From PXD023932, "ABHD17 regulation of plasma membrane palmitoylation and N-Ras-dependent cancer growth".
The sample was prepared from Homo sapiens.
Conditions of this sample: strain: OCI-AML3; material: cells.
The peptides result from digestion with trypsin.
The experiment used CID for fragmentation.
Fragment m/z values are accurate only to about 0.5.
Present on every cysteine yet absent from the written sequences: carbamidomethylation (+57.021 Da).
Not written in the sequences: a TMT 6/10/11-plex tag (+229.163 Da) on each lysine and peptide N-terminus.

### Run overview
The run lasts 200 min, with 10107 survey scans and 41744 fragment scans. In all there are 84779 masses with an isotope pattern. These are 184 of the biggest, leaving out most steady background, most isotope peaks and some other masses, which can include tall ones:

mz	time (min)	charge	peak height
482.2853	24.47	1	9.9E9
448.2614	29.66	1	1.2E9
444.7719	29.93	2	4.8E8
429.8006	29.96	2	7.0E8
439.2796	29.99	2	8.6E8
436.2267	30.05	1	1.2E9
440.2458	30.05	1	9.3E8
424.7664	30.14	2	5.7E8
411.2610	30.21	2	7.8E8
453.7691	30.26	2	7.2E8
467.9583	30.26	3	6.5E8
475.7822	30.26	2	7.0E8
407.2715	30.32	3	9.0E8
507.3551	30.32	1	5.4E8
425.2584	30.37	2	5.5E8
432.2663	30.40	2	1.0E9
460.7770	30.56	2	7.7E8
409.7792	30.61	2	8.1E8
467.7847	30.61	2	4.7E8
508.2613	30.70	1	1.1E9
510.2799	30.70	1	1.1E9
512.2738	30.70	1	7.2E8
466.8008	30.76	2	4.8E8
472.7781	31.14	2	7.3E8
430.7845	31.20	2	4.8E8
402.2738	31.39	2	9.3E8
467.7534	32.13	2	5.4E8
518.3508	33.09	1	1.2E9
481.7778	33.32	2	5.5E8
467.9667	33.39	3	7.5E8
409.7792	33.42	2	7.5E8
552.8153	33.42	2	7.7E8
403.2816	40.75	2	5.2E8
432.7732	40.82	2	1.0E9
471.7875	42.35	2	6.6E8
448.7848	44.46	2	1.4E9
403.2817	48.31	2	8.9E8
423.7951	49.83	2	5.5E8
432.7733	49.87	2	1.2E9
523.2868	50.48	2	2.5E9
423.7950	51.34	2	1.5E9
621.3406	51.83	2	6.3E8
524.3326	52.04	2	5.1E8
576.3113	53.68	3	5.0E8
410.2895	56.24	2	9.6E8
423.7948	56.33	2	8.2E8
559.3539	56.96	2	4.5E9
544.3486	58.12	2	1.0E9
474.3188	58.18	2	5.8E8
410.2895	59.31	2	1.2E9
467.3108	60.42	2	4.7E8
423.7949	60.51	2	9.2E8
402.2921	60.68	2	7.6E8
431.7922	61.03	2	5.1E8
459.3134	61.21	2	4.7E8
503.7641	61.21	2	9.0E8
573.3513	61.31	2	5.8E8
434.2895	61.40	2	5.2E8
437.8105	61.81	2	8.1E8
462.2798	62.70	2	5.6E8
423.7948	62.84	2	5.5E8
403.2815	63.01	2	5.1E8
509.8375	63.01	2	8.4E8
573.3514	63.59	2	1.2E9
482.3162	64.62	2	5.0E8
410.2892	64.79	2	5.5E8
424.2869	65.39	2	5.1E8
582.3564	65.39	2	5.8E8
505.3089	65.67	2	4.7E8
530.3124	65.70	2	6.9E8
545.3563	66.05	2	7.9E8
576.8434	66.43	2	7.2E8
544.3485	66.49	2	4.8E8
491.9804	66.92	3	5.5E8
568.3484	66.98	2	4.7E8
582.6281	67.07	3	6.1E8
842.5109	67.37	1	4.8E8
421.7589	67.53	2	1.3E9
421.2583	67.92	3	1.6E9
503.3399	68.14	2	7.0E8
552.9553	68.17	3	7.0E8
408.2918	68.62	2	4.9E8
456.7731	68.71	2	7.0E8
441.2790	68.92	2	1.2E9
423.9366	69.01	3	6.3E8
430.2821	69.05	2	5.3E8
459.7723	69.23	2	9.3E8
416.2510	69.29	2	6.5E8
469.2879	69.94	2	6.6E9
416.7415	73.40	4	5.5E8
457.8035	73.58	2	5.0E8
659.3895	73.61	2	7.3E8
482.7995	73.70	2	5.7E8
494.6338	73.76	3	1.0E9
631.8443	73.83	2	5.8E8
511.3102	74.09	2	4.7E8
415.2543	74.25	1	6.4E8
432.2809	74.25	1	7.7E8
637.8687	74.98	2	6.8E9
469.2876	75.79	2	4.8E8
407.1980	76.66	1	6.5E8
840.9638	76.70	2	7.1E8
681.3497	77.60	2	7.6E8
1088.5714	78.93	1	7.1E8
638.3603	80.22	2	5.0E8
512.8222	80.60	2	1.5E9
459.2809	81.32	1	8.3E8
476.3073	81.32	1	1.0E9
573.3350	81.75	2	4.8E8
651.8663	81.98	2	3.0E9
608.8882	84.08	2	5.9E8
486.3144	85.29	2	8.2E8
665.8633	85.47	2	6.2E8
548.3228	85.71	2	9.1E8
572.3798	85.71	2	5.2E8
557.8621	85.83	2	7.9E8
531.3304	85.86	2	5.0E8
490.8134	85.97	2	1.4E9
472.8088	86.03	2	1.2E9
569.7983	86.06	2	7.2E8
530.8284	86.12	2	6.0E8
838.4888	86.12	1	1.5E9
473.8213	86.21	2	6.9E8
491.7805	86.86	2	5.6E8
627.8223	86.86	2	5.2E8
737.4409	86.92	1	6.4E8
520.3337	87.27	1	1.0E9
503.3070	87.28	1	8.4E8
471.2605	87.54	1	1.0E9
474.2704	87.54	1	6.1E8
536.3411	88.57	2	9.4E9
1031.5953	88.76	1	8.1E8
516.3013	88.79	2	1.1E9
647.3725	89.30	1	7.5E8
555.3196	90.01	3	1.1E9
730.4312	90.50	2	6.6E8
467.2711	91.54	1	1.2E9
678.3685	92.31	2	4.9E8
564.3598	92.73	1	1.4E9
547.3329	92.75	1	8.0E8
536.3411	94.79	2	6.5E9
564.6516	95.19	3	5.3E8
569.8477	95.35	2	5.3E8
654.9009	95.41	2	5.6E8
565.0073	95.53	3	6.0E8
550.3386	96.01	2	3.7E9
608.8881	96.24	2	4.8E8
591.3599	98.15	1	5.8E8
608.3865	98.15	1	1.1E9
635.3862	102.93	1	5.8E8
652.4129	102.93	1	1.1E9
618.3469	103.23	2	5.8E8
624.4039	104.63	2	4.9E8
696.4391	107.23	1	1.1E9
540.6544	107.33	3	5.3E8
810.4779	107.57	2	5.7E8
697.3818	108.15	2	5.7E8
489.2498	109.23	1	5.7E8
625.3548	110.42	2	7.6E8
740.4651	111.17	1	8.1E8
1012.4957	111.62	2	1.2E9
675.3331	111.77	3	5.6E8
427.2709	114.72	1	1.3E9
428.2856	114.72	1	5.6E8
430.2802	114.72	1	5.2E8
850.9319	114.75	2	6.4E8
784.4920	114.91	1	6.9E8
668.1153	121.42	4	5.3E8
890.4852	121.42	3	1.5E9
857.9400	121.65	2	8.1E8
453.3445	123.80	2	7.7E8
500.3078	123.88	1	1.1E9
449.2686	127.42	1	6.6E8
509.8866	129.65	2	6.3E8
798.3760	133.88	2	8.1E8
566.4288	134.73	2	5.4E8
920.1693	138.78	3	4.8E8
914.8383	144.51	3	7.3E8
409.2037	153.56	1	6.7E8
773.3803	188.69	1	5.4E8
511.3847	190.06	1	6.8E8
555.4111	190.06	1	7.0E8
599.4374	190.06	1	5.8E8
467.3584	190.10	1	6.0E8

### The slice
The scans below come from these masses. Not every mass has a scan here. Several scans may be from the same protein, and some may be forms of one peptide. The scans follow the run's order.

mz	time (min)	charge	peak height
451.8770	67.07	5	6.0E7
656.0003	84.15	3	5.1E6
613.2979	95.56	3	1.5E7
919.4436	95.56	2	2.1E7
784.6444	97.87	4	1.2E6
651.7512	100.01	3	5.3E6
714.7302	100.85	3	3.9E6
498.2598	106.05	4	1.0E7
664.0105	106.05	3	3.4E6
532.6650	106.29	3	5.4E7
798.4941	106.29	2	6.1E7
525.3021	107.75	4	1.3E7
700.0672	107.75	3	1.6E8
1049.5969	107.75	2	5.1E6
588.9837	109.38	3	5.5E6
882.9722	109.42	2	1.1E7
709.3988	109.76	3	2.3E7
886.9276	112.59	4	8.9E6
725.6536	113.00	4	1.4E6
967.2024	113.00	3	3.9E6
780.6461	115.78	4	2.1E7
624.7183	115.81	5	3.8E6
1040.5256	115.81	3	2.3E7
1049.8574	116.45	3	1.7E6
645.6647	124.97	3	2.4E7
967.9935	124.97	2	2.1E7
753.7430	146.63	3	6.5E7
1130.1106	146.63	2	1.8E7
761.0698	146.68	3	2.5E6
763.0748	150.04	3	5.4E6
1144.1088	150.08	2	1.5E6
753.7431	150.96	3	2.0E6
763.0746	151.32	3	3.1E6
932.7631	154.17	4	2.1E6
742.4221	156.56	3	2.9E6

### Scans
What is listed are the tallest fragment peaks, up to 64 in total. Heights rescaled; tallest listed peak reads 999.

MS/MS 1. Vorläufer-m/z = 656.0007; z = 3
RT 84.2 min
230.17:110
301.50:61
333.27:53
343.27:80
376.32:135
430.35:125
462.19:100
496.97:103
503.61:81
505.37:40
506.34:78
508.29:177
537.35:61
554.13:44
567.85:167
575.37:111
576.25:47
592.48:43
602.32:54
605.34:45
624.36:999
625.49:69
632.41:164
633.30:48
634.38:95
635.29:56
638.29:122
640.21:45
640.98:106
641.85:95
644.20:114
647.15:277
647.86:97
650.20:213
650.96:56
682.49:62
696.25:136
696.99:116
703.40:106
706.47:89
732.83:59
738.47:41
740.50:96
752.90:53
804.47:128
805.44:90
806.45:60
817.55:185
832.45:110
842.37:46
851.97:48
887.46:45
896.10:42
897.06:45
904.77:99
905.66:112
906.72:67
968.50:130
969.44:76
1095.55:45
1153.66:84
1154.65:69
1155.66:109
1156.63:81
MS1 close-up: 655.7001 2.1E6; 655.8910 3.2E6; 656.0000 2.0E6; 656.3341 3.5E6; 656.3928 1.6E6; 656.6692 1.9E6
Match: RSEQEFQEQLESAR
Confidence: confident, 99%
From: Methylcrotonoyl-CoA carboxylase subunit alpha, mitochondrial (MCCC1, Q96RQ3)
Peak identities: y3 at 333.27; b5^2+ at 430.35; y4 at 462.19; b7^2+ at 567.85; y5 at 575.37; y5 iso1 at 576.25; b3 at 602.32; b8^2+ at 632.41; precursor-H2O^3+ at 650.20; b9^2+ at 696.25; y6 at 703.40; y12-H2O^2+ at 738.47; b10^2+ at 752.90; b11^2+ at 817.55; y7 at 832.45; b5-NH3 at 842.37; b12-H2O^2+ at 851.97; b13-H2O^2+ at 887.46

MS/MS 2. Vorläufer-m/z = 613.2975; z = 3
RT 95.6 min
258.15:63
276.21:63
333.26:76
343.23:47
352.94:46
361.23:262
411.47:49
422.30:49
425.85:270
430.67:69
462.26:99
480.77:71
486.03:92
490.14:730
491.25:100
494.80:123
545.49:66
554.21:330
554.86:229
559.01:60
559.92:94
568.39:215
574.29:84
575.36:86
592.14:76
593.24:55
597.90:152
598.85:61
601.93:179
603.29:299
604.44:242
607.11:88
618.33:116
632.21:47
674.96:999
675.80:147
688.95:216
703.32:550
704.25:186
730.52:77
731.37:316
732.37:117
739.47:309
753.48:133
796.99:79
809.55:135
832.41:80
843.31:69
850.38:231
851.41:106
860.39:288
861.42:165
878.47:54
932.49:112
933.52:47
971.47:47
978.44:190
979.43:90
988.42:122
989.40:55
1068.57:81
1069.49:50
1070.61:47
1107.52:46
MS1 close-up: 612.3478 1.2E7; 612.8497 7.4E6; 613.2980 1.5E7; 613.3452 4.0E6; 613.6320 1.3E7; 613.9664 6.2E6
Match: SEQEFQEQLES[Formyl]AR
Confidence: fairly confident, 85%
From: Methylcrotonoyl-CoA carboxylase subunit alpha, mitochondrial (MCCC1, Q96RQ3)
Peak identities: y3-H2O at 343.23; y3 at 361.23; b5^2+ at 425.85; y7^2+ at 430.67; b6-H2O^2+ at 480.77; y4 at 490.14; y4 iso1 at 491.25; y8^2+ at 494.80; b7^2+ at 554.21; y9^2+ at 568.39; b3 at 574.29; y5 at 603.29; b8^2+ at 618.33; b9^2+ at 674.96; b4 at 703.32; b4 iso1 at 704.25; b10-H2O^2+ at 730.52; y6 at 731.37; y6 iso1 at 732.37; b10^2+ at 739.47; b11^2+ at 796.99; b5 at 850.38; b5 iso1 at 851.41; y7 at 860.39; y7 iso1 at 861.42; y8-NH3 at 971.47; b6 at 978.44; b6 iso1 at 979.43; y8 at 988.42; y8 iso1 at 989.40; b7 at 1107.52

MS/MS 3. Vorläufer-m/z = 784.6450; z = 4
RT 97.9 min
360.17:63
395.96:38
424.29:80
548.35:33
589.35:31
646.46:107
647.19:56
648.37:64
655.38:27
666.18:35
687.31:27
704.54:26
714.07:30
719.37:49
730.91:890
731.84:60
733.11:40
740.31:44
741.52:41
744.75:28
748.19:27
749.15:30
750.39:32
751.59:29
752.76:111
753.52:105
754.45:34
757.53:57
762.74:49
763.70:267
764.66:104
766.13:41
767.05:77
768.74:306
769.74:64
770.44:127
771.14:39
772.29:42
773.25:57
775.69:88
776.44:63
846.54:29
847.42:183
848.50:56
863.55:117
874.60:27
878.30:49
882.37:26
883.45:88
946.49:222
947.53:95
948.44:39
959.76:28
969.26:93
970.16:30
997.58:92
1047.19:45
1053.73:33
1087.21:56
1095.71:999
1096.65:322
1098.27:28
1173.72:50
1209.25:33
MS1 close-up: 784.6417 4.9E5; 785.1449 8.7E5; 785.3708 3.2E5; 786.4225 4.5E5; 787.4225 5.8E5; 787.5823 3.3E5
Match: SIM[Oxidation]AAAGVPVVEGYHGEDQSDQCLK
Confidence: fairly confident, 90%
From: Methylcrotonoyl-CoA carboxylase subunit alpha, mitochondrial (MCCC1, Q96RQ3)
Peak identities: b4 at 648.37; b5 at 719.37; y17^3+ at 730.91; y18^3+ at 763.70; b7 at 847.42; b7 iso1 at 848.50; y13^2+ at 883.45; b8 at 946.49; b8 iso1 at 947.53; y15^2+ at 997.58; y16^2+ at 1047.19; y17^2+ at 1095.71; y19^2+ at 1173.72; y20^2+ at 1209.25

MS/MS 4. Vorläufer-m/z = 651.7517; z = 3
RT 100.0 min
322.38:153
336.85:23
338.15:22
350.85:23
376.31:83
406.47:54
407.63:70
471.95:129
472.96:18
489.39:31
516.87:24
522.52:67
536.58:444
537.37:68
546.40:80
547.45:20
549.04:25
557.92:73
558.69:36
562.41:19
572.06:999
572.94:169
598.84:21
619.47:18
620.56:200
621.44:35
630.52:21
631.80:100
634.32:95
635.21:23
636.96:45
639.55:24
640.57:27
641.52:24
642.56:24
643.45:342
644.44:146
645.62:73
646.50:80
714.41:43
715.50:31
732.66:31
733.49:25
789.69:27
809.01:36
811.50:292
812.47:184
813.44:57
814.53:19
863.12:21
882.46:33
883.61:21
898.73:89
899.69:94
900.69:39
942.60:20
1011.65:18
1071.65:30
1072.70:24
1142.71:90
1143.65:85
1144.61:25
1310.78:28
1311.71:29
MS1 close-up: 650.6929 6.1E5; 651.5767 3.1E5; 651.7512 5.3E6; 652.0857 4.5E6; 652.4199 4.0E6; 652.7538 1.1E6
Match: KIIEEAPAPGIK
Confidence: confident, 99%
From: Methylcrotonoyl-CoA carboxylase subunit alpha, mitochondrial (MCCC1, Q96RQ3)
Peak identities: y4^2+ at 322.38; b2^2+ at 350.85; y1 at 376.31; y6^2+ at 406.47; b4^2+ at 471.95; y2 at 489.39; b5^2+ at 536.58; y3 at 546.40; y3 iso1 at 547.45; b6^2+ at 572.06; b7^2+ at 620.56; y4 at 643.45; y4 iso1 at 644.44; y5 at 714.41; b11^2+ at 789.69; y6 at 811.50; y6 iso1 at 812.47; b4 at 942.60; y8 at 1011.65; b5 at 1071.65; b5 iso1 at 1072.70; b6 at 1142.71; b8 at 1310.78; b8 iso1 at 1311.71

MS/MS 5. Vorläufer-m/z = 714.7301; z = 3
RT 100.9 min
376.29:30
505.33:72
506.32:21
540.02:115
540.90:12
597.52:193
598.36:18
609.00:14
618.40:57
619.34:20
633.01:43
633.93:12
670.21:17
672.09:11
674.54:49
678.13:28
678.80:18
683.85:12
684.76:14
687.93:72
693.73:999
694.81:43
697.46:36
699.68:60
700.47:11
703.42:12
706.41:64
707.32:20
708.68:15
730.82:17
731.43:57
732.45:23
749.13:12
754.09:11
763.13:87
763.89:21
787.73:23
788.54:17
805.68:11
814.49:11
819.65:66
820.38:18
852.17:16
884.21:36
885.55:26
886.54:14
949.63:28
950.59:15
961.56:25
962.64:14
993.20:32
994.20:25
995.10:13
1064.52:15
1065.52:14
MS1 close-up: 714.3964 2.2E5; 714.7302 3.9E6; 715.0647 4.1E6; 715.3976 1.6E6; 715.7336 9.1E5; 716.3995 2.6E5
Match: KS[Formyl]FNDDAM[Oxidation]LIEK
Confidence: leaning, 80%
From: Methylcrotonoyl-CoA carboxylase subunit alpha, mitochondrial (MCCC1, Q96RQ3), if the peptide is right
Peak identities: y1 at 376.29; y2 at 505.33; y2 iso1 at 506.32; b5^2+ at 540.02; b6^2+ at 597.52; y3 at 618.40; y3 iso1 at 619.34; b7^2+ at 633.01; a2 at 674.54; b8-H2O^2+ at 697.46; b8^2+ at 706.41; y4 at 731.43; y4 iso1 at 732.45; b9^2+ at 763.13; b10^2+ at 819.65; b11^2+ at 884.21; y6 at 949.63; y6 iso1 at 950.59

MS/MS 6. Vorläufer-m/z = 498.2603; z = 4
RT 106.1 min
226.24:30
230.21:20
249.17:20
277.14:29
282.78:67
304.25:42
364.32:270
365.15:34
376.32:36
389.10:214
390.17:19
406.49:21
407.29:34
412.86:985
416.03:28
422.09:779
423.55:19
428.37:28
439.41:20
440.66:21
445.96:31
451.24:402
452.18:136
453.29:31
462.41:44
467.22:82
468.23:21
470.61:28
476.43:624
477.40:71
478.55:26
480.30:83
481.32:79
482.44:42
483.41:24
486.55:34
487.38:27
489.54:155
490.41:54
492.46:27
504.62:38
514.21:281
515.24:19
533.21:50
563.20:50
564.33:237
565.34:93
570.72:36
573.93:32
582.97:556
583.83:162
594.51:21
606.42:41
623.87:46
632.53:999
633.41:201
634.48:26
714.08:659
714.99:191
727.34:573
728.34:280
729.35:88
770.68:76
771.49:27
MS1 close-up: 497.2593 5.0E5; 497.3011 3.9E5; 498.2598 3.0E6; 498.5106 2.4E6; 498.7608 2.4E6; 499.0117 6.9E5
Match: VFGDHHGNAVYLFER
Confidence: confident, 99%
From: Methylcrotonoyl-CoA carboxylase subunit alpha, mitochondrial (MCCC1, Q96RQ3)
Peak identities: y2 at 304.25; y5^2+ at 364.32; b9^3+ at 389.10; b10^3+ at 422.09; y3 at 451.24; y3 iso1 at 452.18; b2 or b11^3+ at 476.43; b12^3+ at 514.21; b3 at 533.21; y4 at 564.33; y4 iso1 at 565.34; b9^2+ at 582.97; b10^2+ at 632.53; b11^2+ at 714.08; y5 at 727.34; y5 iso1 at 728.34

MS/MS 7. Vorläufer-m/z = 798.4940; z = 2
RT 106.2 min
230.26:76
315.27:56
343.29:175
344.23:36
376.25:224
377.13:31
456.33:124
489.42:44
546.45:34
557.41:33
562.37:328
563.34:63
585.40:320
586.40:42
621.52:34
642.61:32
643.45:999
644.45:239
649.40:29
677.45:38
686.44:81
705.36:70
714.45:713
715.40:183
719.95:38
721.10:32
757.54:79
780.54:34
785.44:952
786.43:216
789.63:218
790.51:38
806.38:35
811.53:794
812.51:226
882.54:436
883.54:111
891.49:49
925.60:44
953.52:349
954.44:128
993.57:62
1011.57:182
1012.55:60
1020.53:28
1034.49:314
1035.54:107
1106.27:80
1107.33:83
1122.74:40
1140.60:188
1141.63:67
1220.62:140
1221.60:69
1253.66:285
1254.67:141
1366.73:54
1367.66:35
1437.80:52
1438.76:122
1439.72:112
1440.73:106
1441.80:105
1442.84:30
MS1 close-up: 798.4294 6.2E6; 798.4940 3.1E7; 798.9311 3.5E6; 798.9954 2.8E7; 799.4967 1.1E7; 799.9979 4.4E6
Relative to scan 4, this peptide measures about 357.26 Da lighter. Recurring here: scan 4's y1, y2, y3, y4, y6 and y8. Moved by the same mass: scan 4's b4 to 585.40 (b3 here), b6 to 785.44 (b5 here), b8 to 953.52 (b7 here).
Match: IIEEAPAPGIK
Confidence: confident, 99%
From: Methylcrotonoyl-CoA carboxylase subunit alpha, mitochondrial (MCCC1, Q96RQ3)
Peak identities: a1 at 315.27; b1 at 343.29; y1 at 376.25; y1 iso1 at 377.13; b2 at 456.33; y2 at 489.42; y3 at 546.45; a3 at 557.41; b3 at 585.40; b3 iso1 at 586.40; y4 at 643.45; y4 iso1 at 644.45; a4 at 686.44; y5 or b4 at 714.45; a5 at 757.54; b5 at 785.44; b5 iso1 at 786.43; precursor-H2O^2+ at 789.63; y6 at 811.53; y6 iso1 at 812.51; y7 at 882.54; y7 iso1 at 883.54; a7 at 925.60; b7 at 953.52; b7 iso1 at 954.44; y8-H2O at 993.57; y8 at 1011.57; y8 iso1 at 1012.55; y9-H2O at 1122.74; y9 at 1140.60; y9 iso1 at 1141.63; b10 at 1220.62; b10 iso1 at 1221.60; y10 at 1253.66; y10 iso1 at 1254.67

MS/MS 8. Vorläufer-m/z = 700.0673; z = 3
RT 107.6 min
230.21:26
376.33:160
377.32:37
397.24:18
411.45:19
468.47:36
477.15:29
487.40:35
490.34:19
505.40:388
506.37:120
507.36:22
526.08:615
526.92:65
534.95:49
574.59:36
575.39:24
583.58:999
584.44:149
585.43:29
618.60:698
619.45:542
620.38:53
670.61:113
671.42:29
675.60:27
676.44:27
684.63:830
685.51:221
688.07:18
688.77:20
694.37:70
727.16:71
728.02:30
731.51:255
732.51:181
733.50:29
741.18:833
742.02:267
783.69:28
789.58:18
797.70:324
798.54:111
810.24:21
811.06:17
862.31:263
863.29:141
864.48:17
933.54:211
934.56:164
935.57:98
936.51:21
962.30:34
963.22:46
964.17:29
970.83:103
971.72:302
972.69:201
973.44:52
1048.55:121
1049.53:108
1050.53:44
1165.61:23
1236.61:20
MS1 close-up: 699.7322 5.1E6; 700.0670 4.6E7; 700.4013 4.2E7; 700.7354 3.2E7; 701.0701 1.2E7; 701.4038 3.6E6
Match: KSFNDDAMLIEK
Confidence: confident, 99%
From: Methylcrotonoyl-CoA carboxylase subunit alpha, mitochondrial (MCCC1, Q96RQ3)
Peak identities: y1 at 376.33; y1 iso1 at 377.32; b4^2+ at 468.47; y2-H2O at 487.40; y2 at 505.40; y2 iso1 at 506.37; b5^2+ at 526.08; b6^2+ at 583.58; y3 at 618.60; b8^2+ at 684.63; precursor-H2O^3+ at 694.37; y4 at 731.51; b9^2+ at 741.18; b10^2+ at 797.70; b11^2+ or y5 at 862.31; y6 at 933.54; y7 at 1048.55; b6 at 1165.61; b7 at 1236.61

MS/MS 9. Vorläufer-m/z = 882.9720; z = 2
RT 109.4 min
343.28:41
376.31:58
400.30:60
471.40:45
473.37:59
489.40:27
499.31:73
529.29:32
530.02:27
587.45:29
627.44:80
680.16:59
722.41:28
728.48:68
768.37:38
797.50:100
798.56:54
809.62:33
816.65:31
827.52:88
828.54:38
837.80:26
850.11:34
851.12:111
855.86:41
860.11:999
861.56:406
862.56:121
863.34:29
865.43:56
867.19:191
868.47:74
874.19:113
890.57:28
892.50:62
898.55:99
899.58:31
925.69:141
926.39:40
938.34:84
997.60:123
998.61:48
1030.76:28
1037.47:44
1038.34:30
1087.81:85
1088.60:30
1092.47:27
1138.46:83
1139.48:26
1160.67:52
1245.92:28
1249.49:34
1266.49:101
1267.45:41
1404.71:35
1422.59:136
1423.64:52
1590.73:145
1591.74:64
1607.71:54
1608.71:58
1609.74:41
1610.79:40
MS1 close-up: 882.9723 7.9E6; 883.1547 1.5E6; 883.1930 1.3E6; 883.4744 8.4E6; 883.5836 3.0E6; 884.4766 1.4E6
Match: LGVQTVAVYS[Formyl]EADR
Confidence: fairly confident, 85%
From: Methylcrotonoyl-CoA carboxylase subunit alpha, mitochondrial (MCCC1, Q96RQ3)
Peak identities: b2 at 400.30; a3 at 471.40; b3 at 499.31; b4 at 627.44; b5 at 728.48; y6 at 768.37; b6-H2O at 809.62; b6 at 827.52; b6 iso1 at 828.54; y7 at 867.19; precursor-H2O^2+ at 874.19; b7 at 898.55; b7 iso1 at 899.58; y8 at 938.34; b8 at 997.60; b8 iso1 at 998.61; y9 at 1037.47; y9 iso1 at 1038.34; y10 at 1138.46; y10 iso1 at 1139.48; b9 at 1160.67; y11-NH3 at 1249.49; y11 at 1266.49; y11 iso1 at 1267.45; y13 at 1422.59; y13 iso1 at 1423.64; b13 at 1590.73; b13 iso1 at 1591.74

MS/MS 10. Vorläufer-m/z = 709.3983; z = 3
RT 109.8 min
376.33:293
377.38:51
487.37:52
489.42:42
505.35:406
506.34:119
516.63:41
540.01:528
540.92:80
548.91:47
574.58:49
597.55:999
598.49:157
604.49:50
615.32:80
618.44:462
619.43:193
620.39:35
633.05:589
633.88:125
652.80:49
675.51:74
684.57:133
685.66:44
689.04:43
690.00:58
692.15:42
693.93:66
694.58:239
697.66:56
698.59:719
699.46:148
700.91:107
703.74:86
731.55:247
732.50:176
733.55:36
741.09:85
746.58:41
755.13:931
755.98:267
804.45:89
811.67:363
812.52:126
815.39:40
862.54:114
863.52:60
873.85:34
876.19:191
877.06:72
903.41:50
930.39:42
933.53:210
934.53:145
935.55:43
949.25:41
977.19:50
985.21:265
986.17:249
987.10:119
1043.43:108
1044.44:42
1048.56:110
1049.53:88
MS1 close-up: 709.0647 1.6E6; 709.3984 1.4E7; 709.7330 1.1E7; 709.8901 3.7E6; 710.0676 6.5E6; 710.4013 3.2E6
Against scan 8, the neutral mass is about 27.99 Da heavier. The peaks in common include scan 8's y1, y2, y3, y4, y6 and y7. Shifted by that mass, divided by the ion's charge: that scan's b5^2+ to 540.01, b6^2+ to 597.55, b8^2+ to 698.59, b9^2+ to 755.13, b10^2+ to 811.67.
Match: KS[Formyl]FNDDAMLIEK
Confidence: leaning, 80%
From: Methylcrotonoyl-CoA carboxylase subunit alpha, mitochondrial (MCCC1, Q96RQ3), if the peptide is right
Peak identities: y1 at 376.33; y1 iso1 at 377.38; y2-H2O at 487.37; y2 at 505.35; y2 iso1 at 506.34; b5^2+ at 540.01; b6^2+ at 597.55; y3 at 618.44; y3 iso1 at 619.43; b7^2+ at 633.05; b2-H2O at 684.57; b2-H2O iso1 at 685.66; b8^2+ at 698.59; precursor-H2O^3+ at 703.74; y4 at 731.55; b9^2+ at 755.13; b10^2+ at 811.67; y5 at 862.54; y5 iso1 at 863.52; b11^2+ at 876.19; y6 at 933.53; y6 iso1 at 934.53; y7 at 1048.56; y7 iso1 at 1049.53

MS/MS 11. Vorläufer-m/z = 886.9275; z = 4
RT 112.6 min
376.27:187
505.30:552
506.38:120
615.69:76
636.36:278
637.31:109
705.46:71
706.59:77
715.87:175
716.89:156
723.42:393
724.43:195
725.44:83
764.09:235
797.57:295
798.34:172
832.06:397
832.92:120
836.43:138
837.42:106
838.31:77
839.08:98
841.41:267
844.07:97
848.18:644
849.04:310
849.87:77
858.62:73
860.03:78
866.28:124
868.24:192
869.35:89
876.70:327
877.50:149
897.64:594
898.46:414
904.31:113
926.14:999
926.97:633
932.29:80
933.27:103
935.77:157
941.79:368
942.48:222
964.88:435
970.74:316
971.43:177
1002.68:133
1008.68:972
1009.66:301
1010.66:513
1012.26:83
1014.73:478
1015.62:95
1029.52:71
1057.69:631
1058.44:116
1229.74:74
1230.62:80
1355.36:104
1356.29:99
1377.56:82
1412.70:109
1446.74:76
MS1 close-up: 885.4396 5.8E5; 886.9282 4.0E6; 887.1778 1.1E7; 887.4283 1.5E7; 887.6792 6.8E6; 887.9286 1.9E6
Match: NSMHVDMADEAYSIGPAPSQQSYLSMEK
Confidence: confident, 99%
From: Methylcrotonoyl-CoA carboxylase subunit alpha, mitochondrial (MCCC1, Q96RQ3)
Peak identities: y1 at 376.27; y2 at 505.30; y2 iso1 at 506.38; b9^2+ at 615.69; y3 at 636.36; y3 iso1 at 637.31; y4-H2O at 705.46; y4 at 723.42; y4 iso1 at 724.43; y11^2+ at 764.09; b12^2+ at 797.57; y5 at 836.43; y13^2+ at 848.18; y14^2+ at 876.70; b14^2+ at 897.64; b15^2+ at 926.14; y15^2+ at 933.27; b18^2+ or y17^2+ at 1058.44; b9 at 1230.62; b23^2+ at 1355.36; y10-NH3 or b11-H2O at 1412.70

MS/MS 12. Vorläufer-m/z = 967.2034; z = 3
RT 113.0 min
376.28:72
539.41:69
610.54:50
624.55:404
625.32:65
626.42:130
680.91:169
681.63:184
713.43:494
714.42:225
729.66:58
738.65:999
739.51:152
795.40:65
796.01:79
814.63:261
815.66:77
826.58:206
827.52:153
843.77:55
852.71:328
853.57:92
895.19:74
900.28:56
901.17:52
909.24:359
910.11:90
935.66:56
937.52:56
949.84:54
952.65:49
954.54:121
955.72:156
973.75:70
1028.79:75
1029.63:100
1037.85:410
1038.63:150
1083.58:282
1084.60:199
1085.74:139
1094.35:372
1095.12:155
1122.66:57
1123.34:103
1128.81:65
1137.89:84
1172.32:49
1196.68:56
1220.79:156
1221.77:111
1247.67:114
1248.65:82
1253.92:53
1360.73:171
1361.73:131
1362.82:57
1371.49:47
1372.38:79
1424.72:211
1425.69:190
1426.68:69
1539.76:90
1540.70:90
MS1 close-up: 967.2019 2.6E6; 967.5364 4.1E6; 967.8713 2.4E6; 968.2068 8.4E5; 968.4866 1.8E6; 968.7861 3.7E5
Match: SKELTTEIDNNIEQISSYK
Confidence: confident, 99%
From: Keratin, type I cytoskeletal 10 (KRT10, P13645) (or a close relative), a common contaminant
Peak identities: y1 at 376.28; y2 at 539.41; b7^2+ at 624.55; y3 at 626.42; b8^2+ at 680.91; y4 at 713.43; y4 iso1 at 714.42; b9^2+ at 738.65; b10^2+ at 795.40; y5 at 826.58; b11^2+ at 852.71; b12^2+ at 909.24; y6-NH3 at 937.52; y6 at 954.54; b13^2+ at 973.75; b14^2+ at 1037.85; y7 at 1083.58; y7 iso1 at 1084.60; b15^2+ at 1094.35; b16^2+ at 1137.89; b17-H2O^2+ at 1172.32; y8 at 1196.68; b7 at 1247.67; b7 iso1 at 1248.65; b8 at 1360.73; b8 iso1 at 1361.73; y10 at 1424.72; y10 iso1 at 1425.69; y11 at 1539.76; y11 iso1 at 1540.70

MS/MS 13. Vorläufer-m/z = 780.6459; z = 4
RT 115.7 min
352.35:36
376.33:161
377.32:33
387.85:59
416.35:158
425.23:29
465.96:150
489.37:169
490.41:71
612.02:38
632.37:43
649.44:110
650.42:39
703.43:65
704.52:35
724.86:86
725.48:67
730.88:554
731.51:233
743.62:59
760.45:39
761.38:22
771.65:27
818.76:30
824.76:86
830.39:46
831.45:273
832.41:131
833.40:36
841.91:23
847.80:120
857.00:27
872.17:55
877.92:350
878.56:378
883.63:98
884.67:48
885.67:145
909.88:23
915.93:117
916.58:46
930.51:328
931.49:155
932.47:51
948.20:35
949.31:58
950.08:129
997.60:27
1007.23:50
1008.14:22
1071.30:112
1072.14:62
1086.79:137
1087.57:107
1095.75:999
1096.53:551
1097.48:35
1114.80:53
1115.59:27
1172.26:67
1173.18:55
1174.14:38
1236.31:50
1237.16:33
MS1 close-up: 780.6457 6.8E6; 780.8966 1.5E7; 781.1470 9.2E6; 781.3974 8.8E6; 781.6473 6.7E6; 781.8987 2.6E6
Relative to scan 3, this peptide measures about 16.00 Da lighter. Shared peaks include that scan's y13^2+, y15^2+, y17^2+ and y17^3+. Moved by the same mass: that scan's b5 to 703.43, b7 to 831.45, b8 to 930.51.
Match: SIMAAAGVPVVEGYHGEDQSDQCLK
Confidence: confident, 99%
From: Methylcrotonoyl-CoA carboxylase subunit alpha, mitochondrial (MCCC1, Q96RQ3)
Peak identities: y1 at 376.33; y1 iso1 at 377.32; b7^2+ at 416.35; b8^2+ at 465.96; y2 at 489.37; y3 at 649.44; y3 iso1 at 650.42; b5 at 703.43; b5 iso1 at 704.52; y17^3+ at 730.88; y4-NH3 at 760.45; y4-NH3 iso1 at 761.38; b7 at 831.45; b7 iso1 at 832.41; y13^2+ at 883.63; b8 at 930.51; b8 iso1 at 931.49; y15^2+ at 997.60; b18^2+ at 1007.23; b19^2+ at 1071.30; y17^2+ at 1095.75; b20^2+ at 1114.80; b21^2+ at 1172.26

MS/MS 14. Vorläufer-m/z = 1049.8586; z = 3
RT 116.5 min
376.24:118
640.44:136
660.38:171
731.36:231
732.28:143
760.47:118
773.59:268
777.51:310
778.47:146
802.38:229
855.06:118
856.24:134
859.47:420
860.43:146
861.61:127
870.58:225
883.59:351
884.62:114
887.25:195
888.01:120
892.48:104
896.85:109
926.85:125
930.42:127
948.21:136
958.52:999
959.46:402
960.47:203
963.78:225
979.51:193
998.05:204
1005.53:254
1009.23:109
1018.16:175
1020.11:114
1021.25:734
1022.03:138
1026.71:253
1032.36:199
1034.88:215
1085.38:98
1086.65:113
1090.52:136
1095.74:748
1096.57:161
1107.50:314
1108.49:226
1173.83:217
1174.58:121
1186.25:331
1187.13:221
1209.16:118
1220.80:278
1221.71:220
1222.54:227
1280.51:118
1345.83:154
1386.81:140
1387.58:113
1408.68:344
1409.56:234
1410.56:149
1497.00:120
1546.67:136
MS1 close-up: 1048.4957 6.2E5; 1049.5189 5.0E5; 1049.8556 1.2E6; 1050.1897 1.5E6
Against scan 13, this peptide measures about 28.00 Da heavier. Shared peaks include that scan's y1, y13^2+ and y17^2+. Shifted by that mass, divided by the ion's charge: that scan's b5 to 731.36, b7 to 859.47, b8 to 958.52, b18^2+ to 1021.25, b21^2+ to 1186.25.
Match: S[Formyl]IMAAAGVPVVEGYHGEDQSDQCLK
Confidence: fairly confident, 85%
From: Methylcrotonoyl-CoA carboxylase subunit alpha, mitochondrial (MCCC1, Q96RQ3)
Peak identities: y1 at 376.24; b4 at 660.38; b5 at 731.36; b5 iso1 at 732.28; y11^2+ at 773.59; y4 at 777.51; y4 iso1 at 778.47; b6 at 802.38; y12^2+ at 855.06; b7 at 859.47; b7 iso1 at 860.43; b15^2+ at 870.58; y13^2+ at 883.59; y5 at 892.48; y14^2+ at 948.21; b8 at 958.52; b8 iso1 at 959.46; b17^2+ at 963.78; y6 at 979.51; b18^2+ at 1021.25; y17-H2O^2+ at 1086.65; y7-NH3 at 1090.52; y17^2+ at 1095.74; y7 at 1107.50; y7 iso1 at 1108.49; y19^2+ at 1173.83; b21^2+ at 1186.25; y20^2+ at 1209.16; y8 at 1222.54; y23^2+ at 1345.83; b24^2+ at 1386.81; y10 at 1408.68; y10 iso1 at 1409.56

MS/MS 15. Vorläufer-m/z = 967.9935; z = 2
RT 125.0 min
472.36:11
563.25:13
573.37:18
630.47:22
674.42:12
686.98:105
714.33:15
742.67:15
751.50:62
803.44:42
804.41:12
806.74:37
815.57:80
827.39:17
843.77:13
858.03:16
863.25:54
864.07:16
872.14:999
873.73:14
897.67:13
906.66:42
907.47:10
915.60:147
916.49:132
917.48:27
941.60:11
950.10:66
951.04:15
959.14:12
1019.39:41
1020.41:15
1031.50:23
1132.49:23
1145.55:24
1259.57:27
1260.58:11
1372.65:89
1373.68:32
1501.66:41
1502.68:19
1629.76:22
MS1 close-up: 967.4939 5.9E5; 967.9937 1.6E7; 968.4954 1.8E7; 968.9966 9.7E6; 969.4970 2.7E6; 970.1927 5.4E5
Match: ELTTEIDNNIEQISS
Confidence: confident, 99%
From: Keratin, type I cytoskeletal 10 (KRT10, P13645) (or a close relative), a common contaminant
Peak identities: y5 at 563.25; b5 at 803.44; b5 iso1 at 804.41; b6 at 916.49; b6 iso1 at 917.48; y9 at 1019.39; y9 iso1 at 1020.41; b7 at 1031.50; y10 at 1132.49; b8 at 1145.55; b9 at 1259.57; b9 iso1 at 1260.58; b10 at 1372.65; b10 iso1 at 1373.68; b11 at 1501.66; b11 iso1 at 1502.68; b12 at 1629.76

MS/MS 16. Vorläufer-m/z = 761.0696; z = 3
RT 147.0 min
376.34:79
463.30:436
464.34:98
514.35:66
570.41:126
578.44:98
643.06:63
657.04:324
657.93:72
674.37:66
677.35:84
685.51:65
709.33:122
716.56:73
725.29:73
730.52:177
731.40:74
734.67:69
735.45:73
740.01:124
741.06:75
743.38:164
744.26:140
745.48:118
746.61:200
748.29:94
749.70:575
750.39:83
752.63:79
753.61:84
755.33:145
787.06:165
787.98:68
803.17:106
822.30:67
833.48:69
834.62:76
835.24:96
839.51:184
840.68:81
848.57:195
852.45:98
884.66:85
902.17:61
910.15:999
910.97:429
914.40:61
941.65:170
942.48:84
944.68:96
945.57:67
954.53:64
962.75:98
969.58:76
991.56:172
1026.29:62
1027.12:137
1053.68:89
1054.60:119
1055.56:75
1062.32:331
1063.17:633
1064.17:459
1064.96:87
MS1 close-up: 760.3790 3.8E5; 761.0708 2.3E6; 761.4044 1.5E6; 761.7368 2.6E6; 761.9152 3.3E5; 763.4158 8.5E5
Match: AVNYVGAGTVEFIMDSK with a sodium ion in place of a proton (+21.982 Da) (unlocalised)
Confidence: fairly confident, 90%
From: Methylcrotonoyl-CoA carboxylase subunit alpha, mitochondrial (MCCC1, Q96RQ3)
Peak identities: y1 at 376.34; y2 at 463.30; y2 iso1 at 464.34; b3 at 514.35; y3 at 578.44; b11^2+ at 657.04; b4 at 677.35; y4 at 709.33; b12^2+ at 730.52; y12^2+ at 753.61; precursor-H2O^3+ at 755.33; b13^2+ at 787.06; y13^2+ at 803.17; y5 at 822.30; b6 at 833.48; b14^2+ at 852.45; y14^2+ at 884.66; b15^2+ at 910.15; y15^2+ at 941.65; y6 at 969.58; b9 at 1062.32

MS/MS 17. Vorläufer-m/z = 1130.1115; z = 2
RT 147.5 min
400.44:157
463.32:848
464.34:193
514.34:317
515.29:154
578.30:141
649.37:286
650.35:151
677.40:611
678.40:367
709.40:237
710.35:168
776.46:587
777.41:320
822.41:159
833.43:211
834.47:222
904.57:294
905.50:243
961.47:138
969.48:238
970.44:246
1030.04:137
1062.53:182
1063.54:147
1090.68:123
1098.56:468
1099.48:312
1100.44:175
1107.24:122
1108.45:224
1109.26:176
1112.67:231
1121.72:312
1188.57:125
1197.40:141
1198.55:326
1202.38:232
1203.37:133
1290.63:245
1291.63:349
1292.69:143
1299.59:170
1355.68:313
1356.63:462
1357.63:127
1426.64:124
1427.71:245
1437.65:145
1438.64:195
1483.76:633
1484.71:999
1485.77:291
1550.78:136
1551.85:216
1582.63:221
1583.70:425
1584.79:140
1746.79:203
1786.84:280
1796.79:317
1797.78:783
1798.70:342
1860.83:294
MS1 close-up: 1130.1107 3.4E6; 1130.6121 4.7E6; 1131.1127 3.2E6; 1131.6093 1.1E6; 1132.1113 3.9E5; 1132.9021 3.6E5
Against scan 16, the neutral mass is about 21.98 Da lighter. The peaks in common include scan 16's b4, b6, b9, y2, y3, y4, y5 and y6.
Match: AVNYVGAGTVEFIMDSK
Confidence: confident, 99%
From: Methylcrotonoyl-CoA carboxylase subunit alpha, mitochondrial (MCCC1, Q96RQ3)
Peak identities: y2 at 463.32; y2 iso1 at 464.34; b3 at 514.34; y3 at 578.30; a4 at 649.37; b4 at 677.40; y4 at 709.40; b5 at 776.46; b5 iso1 at 777.41; y5 at 822.41; b6 at 833.43; b7 at 904.57; b8 at 961.47; y6 at 969.48; b9 at 1062.53; b9 iso1 at 1063.54; y7 at 1098.56; y7 iso1 at 1099.48; b11 at 1290.63; y10 at 1355.68; y11 at 1426.64; b12 at 1437.65; y12 at 1483.76; b13 at 1550.78; b15 at 1796.79

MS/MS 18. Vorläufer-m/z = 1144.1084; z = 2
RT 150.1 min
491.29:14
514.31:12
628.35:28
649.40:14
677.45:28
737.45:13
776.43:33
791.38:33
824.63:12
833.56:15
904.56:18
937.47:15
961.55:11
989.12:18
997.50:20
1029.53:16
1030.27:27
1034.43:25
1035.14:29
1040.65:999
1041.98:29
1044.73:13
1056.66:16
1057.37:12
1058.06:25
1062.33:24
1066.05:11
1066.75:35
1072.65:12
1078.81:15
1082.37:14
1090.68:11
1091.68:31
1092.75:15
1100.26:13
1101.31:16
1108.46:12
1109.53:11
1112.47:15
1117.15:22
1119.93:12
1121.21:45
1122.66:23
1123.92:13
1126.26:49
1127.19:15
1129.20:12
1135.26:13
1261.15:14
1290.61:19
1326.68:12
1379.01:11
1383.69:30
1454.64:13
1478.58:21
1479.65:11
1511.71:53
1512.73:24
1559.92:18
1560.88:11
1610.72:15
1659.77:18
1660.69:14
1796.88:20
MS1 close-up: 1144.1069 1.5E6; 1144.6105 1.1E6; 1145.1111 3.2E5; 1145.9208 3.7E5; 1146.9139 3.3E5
Against scan 17, this peptide measures about 27.99 Da heavier. Shared peaks include scan 17's b4, b5, b8 and b15. Moved by the same mass: scan 17's y2 to 491.29, y6 to 997.50, y10 to 1383.69, y12 to 1511.71.
Match: AVNYVGAGTVEFIMDS[Formyl]K
Confidence: fairly confident, 90%
From: Methylcrotonoyl-CoA carboxylase subunit alpha, mitochondrial (MCCC1, Q96RQ3)
Peak identities: y2 at 491.29; b4 at 677.45; b5 at 776.43; b8 at 961.55; y6 at 997.50; y10 at 1383.69; y12 at 1511.71; y12 iso1 at 1512.73; b15 at 1796.88

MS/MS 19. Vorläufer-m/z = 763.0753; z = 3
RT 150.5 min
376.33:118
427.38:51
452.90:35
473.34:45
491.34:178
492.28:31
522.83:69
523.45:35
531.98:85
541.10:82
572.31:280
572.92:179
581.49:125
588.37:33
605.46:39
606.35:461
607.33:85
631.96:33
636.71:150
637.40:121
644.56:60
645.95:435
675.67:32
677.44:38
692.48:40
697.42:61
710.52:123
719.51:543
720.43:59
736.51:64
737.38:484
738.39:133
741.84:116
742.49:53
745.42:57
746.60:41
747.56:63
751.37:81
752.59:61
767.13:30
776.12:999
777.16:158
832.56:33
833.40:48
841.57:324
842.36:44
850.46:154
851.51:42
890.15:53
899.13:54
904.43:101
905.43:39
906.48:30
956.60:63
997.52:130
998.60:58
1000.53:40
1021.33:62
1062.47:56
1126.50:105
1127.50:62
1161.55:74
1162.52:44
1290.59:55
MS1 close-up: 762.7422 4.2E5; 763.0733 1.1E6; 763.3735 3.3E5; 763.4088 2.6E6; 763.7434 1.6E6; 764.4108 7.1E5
Same neutral mass as scan 18, at another charge and at about the same time. Shared peaks include scan 18's b4, y2 and y6.
Match: AVNYVGAGTVEFIMDS[Formyl]K
Confidence: fairly confident, 90%
From: Methylcrotonoyl-CoA carboxylase subunit alpha, mitochondrial (MCCC1, Q96RQ3)
Peak identities: y1 at 376.33; y2-H2O at 473.34; y2 at 491.34; y2 iso1 at 492.28; b9-H2O^2+ at 522.83; b9^2+ at 531.98; b10-H2O^2+ at 572.31; b10^2+ at 581.49; y3-H2O at 588.37; y3 at 606.35; y3 iso1 at 607.33; b11^2+ at 645.95; b4 at 677.44; y10^2+ at 692.48; b12-H2O^2+ at 710.52; b12^2+ at 719.51; y4 at 737.38; y4 iso1 at 738.39; b13^2+ at 776.12; b14^2+ at 841.57; y5 at 850.46; y5 iso1 at 851.51; b15^2+ at 899.13; b7 at 904.43; b7 iso1 at 905.43; b16^2+ at 956.60; y6 at 997.52; y6 iso1 at 998.60; y7 at 1126.50; y7 iso1 at 1127.50; b10 at 1161.55; b10 iso1 at 1162.52; b11 at 1290.59

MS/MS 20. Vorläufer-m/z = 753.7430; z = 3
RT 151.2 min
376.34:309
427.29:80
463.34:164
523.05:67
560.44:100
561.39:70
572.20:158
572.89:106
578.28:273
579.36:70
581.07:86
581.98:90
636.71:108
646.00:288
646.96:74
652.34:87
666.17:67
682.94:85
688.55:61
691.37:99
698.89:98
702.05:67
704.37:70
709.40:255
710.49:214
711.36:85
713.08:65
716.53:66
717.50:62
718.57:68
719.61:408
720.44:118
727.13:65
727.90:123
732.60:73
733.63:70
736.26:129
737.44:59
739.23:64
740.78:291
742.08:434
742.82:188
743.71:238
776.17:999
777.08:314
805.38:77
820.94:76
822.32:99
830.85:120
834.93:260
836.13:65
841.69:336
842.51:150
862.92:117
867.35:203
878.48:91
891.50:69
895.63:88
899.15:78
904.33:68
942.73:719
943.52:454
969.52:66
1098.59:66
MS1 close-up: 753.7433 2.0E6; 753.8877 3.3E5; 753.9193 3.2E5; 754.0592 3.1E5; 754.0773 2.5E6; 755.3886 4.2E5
Same neutral mass as scan 17, in a different charge state, but 4 min later. Recurring here: that scan's y2, y3, y4, y6 and y7.
Match: AVNYVGAGTVEFIMDSK
Confidence: confident, 99%
From: Methylcrotonoyl-CoA carboxylase subunit alpha, mitochondrial (MCCC1, Q96RQ3)
Peak identities: y1 at 376.34; y2 at 463.34; y3 at 578.28; y3 iso1 at 579.36; b11^2+ at 646.00; y4-H2O at 691.37; y4 at 709.40; b12^2+ at 719.61; y12^2+ at 742.08; b13^2+ at 776.17; b14^2+ at 841.69; b15^2+ at 899.15; b16^2+ at 942.73; y6 at 969.52; y7 at 1098.59

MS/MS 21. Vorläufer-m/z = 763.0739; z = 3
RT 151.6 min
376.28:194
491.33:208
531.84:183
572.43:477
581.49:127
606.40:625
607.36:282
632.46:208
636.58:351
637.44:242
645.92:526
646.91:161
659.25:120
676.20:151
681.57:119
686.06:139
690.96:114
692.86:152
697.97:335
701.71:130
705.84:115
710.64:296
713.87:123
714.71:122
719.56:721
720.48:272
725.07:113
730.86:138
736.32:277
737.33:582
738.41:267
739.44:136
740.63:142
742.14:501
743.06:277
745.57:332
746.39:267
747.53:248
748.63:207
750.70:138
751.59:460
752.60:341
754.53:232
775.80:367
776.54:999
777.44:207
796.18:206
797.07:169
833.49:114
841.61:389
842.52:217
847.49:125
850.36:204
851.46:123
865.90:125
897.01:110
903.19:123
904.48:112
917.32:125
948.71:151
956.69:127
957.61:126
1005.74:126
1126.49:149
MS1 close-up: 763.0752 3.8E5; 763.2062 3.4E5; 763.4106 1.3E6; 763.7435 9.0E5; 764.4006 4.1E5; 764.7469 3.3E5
The same precursor as scan 19. Shared peaks include that scan's b14^2+, b16^2+, y1, y2, y3, y4, y5 and y7.
Match: AVNYVGAGTVEFIMDS[Formyl]K
Confidence: fairly confident, 90%
From: Methylcrotonoyl-CoA carboxylase subunit alpha, mitochondrial (MCCC1, Q96RQ3)
Peak identities: y1 at 376.28; y2 at 491.33; b9^2+ at 531.84; b10-H2O^2+ at 572.43; b10^2+ at 581.49; y3 at 606.40; y3 iso1 at 607.36; b11^2+ at 645.92; b12^2+ at 719.56; y4 at 737.33; y4 iso1 at 738.41; b13^2+ at 775.80; b5 at 776.54; b5 iso1 at 777.44; b6 at 833.49; b14^2+ at 841.61; y5 at 850.36; y5 iso1 at 851.46; b7 at 904.48; b16^2+ at 956.69; y7 at 1126.49

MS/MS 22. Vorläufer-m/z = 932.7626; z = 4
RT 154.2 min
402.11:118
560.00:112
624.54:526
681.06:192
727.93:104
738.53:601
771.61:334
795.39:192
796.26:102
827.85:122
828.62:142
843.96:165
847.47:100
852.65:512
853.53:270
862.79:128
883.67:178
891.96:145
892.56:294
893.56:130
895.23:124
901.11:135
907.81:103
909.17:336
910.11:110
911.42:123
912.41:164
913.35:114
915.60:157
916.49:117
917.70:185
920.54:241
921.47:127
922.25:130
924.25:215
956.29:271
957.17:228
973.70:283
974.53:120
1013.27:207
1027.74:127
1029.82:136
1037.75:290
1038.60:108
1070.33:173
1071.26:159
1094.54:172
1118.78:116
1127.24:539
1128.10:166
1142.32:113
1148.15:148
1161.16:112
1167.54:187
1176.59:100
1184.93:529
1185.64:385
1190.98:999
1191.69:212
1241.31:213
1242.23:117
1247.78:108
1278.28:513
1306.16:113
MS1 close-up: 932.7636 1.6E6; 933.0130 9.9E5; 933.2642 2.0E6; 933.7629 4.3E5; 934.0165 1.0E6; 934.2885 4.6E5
Against scan 12, this peptide measures about 828.43 Da heavier. Shared peaks include scan 12's b7, b7^2+, b8^2+, b9^2+, b11^2+, b12^2+, b13^2+ and b14^2+.
Match: SKELTTEIDNNIEQISSYKSEITELR
Confidence: confident, 99%
From: Keratin, type I cytoskeletal 10 (KRT10, P13645) (or a close relative), a common contaminant
Peak identities: b6^2+ at 560.00; b7^2+ at 624.54; b8^2+ at 681.06; y10^2+ at 727.93; b9^2+ at 738.53; y11^2+ at 771.61; y7 at 847.47; b11^2+ at 852.65; y13^2+ at 891.96; b12^2+ at 909.17; b13^2+ at 973.70; y15^2+ at 1013.27; b14^2+ at 1037.75; y16^2+ at 1070.33; b6 at 1118.78; y17^2+ at 1127.24; y18^2+ at 1184.93; b25^3+ at 1185.64; y19^2+ at 1241.31; b7 at 1247.78; y20^2+ at 1306.16

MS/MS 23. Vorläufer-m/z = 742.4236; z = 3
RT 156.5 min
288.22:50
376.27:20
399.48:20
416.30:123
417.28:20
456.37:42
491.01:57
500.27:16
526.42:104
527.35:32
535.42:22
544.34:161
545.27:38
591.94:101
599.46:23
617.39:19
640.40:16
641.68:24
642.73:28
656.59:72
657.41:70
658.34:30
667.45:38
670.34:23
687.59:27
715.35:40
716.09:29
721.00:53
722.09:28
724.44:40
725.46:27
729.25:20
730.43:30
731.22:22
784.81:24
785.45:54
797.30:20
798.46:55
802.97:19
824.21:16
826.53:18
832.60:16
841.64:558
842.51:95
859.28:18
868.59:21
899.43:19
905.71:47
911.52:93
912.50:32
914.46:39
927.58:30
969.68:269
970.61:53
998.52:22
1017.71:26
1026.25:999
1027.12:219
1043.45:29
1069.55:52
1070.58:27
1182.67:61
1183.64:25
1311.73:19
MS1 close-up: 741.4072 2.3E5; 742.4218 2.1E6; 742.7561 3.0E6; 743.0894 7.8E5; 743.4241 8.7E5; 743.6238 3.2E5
Match: QIQAQISALEEQLQQIR
Confidence: confident, 99%
From: Keratin, type I cytoskeletal 10 (KRT10, P13645) (or a close relative), a common contaminant
Peak identities: y2 at 288.22; y3 at 416.30; y3 iso1 at 417.28; b8-H2O^2+ at 526.42; b8^2+ at 535.42; y4 at 544.34; y4 iso1 at 545.27; b9^2+ at 591.94; b3 at 599.46; b4 at 670.34; b11^2+ at 721.00; y6 at 785.45; b5 at 798.46; b13^2+ at 841.64; b6 at 911.52; b6 iso1 at 912.50; y7 at 914.46; b15^2+ at 969.68; b7 at 998.52; b16^2+ at 1026.25; y8 at 1043.45; b8 at 1069.55; b8 iso1 at 1070.58; b9 at 1182.67; b9 iso1 at 1183.64; b10 at 1311.73

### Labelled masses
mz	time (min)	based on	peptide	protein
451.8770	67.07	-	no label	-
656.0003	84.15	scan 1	RSEQEFQEQLESAR	MCCC1
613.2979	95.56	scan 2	SEQEFQEQLES[Formyl]AR	MCCC1
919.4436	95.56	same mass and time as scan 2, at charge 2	SEQEFQEQLES[Formyl]AR	MCCC1
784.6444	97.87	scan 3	SIM[Oxidation]AAAGVPVVEGYHGEDQSDQCLK	MCCC1
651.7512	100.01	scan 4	KIIEEAPAPGIK	MCCC1
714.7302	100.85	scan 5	KS[Formyl]FNDDAM[Oxidation]LIEK (uncertain)	MCCC1, if the peptide is right
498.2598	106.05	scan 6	VFGDHHGNAVYLFER	MCCC1
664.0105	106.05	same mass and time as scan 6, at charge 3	VFGDHHGNAVYLFER	MCCC1
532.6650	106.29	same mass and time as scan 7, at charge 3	IIEEAPAPGIK	MCCC1
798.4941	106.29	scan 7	IIEEAPAPGIK	MCCC1
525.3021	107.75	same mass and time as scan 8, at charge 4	KSFNDDAMLIEK	MCCC1
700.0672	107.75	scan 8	KSFNDDAMLIEK	MCCC1
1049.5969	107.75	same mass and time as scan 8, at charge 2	KSFNDDAMLIEK	MCCC1
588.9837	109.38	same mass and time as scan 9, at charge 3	LGVQTVAVYS[Formyl]EADR	MCCC1
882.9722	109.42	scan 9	LGVQTVAVYS[Formyl]EADR	MCCC1
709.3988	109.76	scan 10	KS[Formyl]FNDDAMLIEK (uncertain)	MCCC1, if the peptide is right
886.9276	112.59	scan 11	NSMHVDMADEAYSIGPAPSQQSYLSMEK	MCCC1
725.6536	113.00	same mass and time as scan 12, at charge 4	SKELTTEIDNNIEQISSYK	KRT10 (or a close relative), a contaminant
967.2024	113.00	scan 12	SKELTTEIDNNIEQISSYK	KRT10 (or a close relative), a contaminant
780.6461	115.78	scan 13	SIMAAAGVPVVEGYHGEDQSDQCLK	MCCC1
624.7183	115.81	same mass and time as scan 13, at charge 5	SIMAAAGVPVVEGYHGEDQSDQCLK	MCCC1
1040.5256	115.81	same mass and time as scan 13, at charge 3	SIMAAAGVPVVEGYHGEDQSDQCLK	MCCC1
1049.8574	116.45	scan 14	S[Formyl]IMAAAGVPVVEGYHGEDQSDQCLK	MCCC1
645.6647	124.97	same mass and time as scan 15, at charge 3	ELTTEIDNNIEQISS	KRT10 (or a close relative), a contaminant
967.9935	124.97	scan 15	ELTTEIDNNIEQISS	KRT10 (or a close relative), a contaminant
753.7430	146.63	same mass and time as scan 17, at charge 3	AVNYVGAGTVEFIMDSK	MCCC1
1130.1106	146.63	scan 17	AVNYVGAGTVEFIMDSK	MCCC1
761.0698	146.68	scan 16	AVNYVGAGTVEFIMDSK, carrying a sodium ion in place of a proton (+21.982 Da) at an undetermined site	MCCC1
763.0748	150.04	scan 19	AVNYVGAGTVEFIMDS[Formyl]K	MCCC1
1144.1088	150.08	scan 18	AVNYVGAGTVEFIMDS[Formyl]K	MCCC1
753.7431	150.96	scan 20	AVNYVGAGTVEFIMDSK	MCCC1
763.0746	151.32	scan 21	AVNYVGAGTVEFIMDS[Formyl]K	MCCC1
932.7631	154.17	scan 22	SKELTTEIDNNIEQISSYKSEITELR	KRT10 (or a close relative), a contaminant
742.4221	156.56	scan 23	QIQAQISALEEQLQQIR	KRT10 (or a close relative), a contaminant

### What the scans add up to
- Scans 1, 2, 3, 4, 6, 7, 8, 9, 11, 13, 14, 16, 17, 18, 19, 20 and 21: 10 peptides of Methylcrotonoyl-CoA carboxylase subunit alpha, mitochondrial (MCCC1, Q96RQ3). These scans cover residues 71-112, 168-192, 219-232, 237-248, 260-274, 284-295 and 312-328 of its 725 residues. Scans 5 and 10 may belong here too.
- Scans 12, 15, 22 and 23: 4 peptides of Keratin, type I cytoskeletal 10 (KRT10, P13645), a common contaminant. These scans cover residues 344-369 and 406-422 of its 584 residues.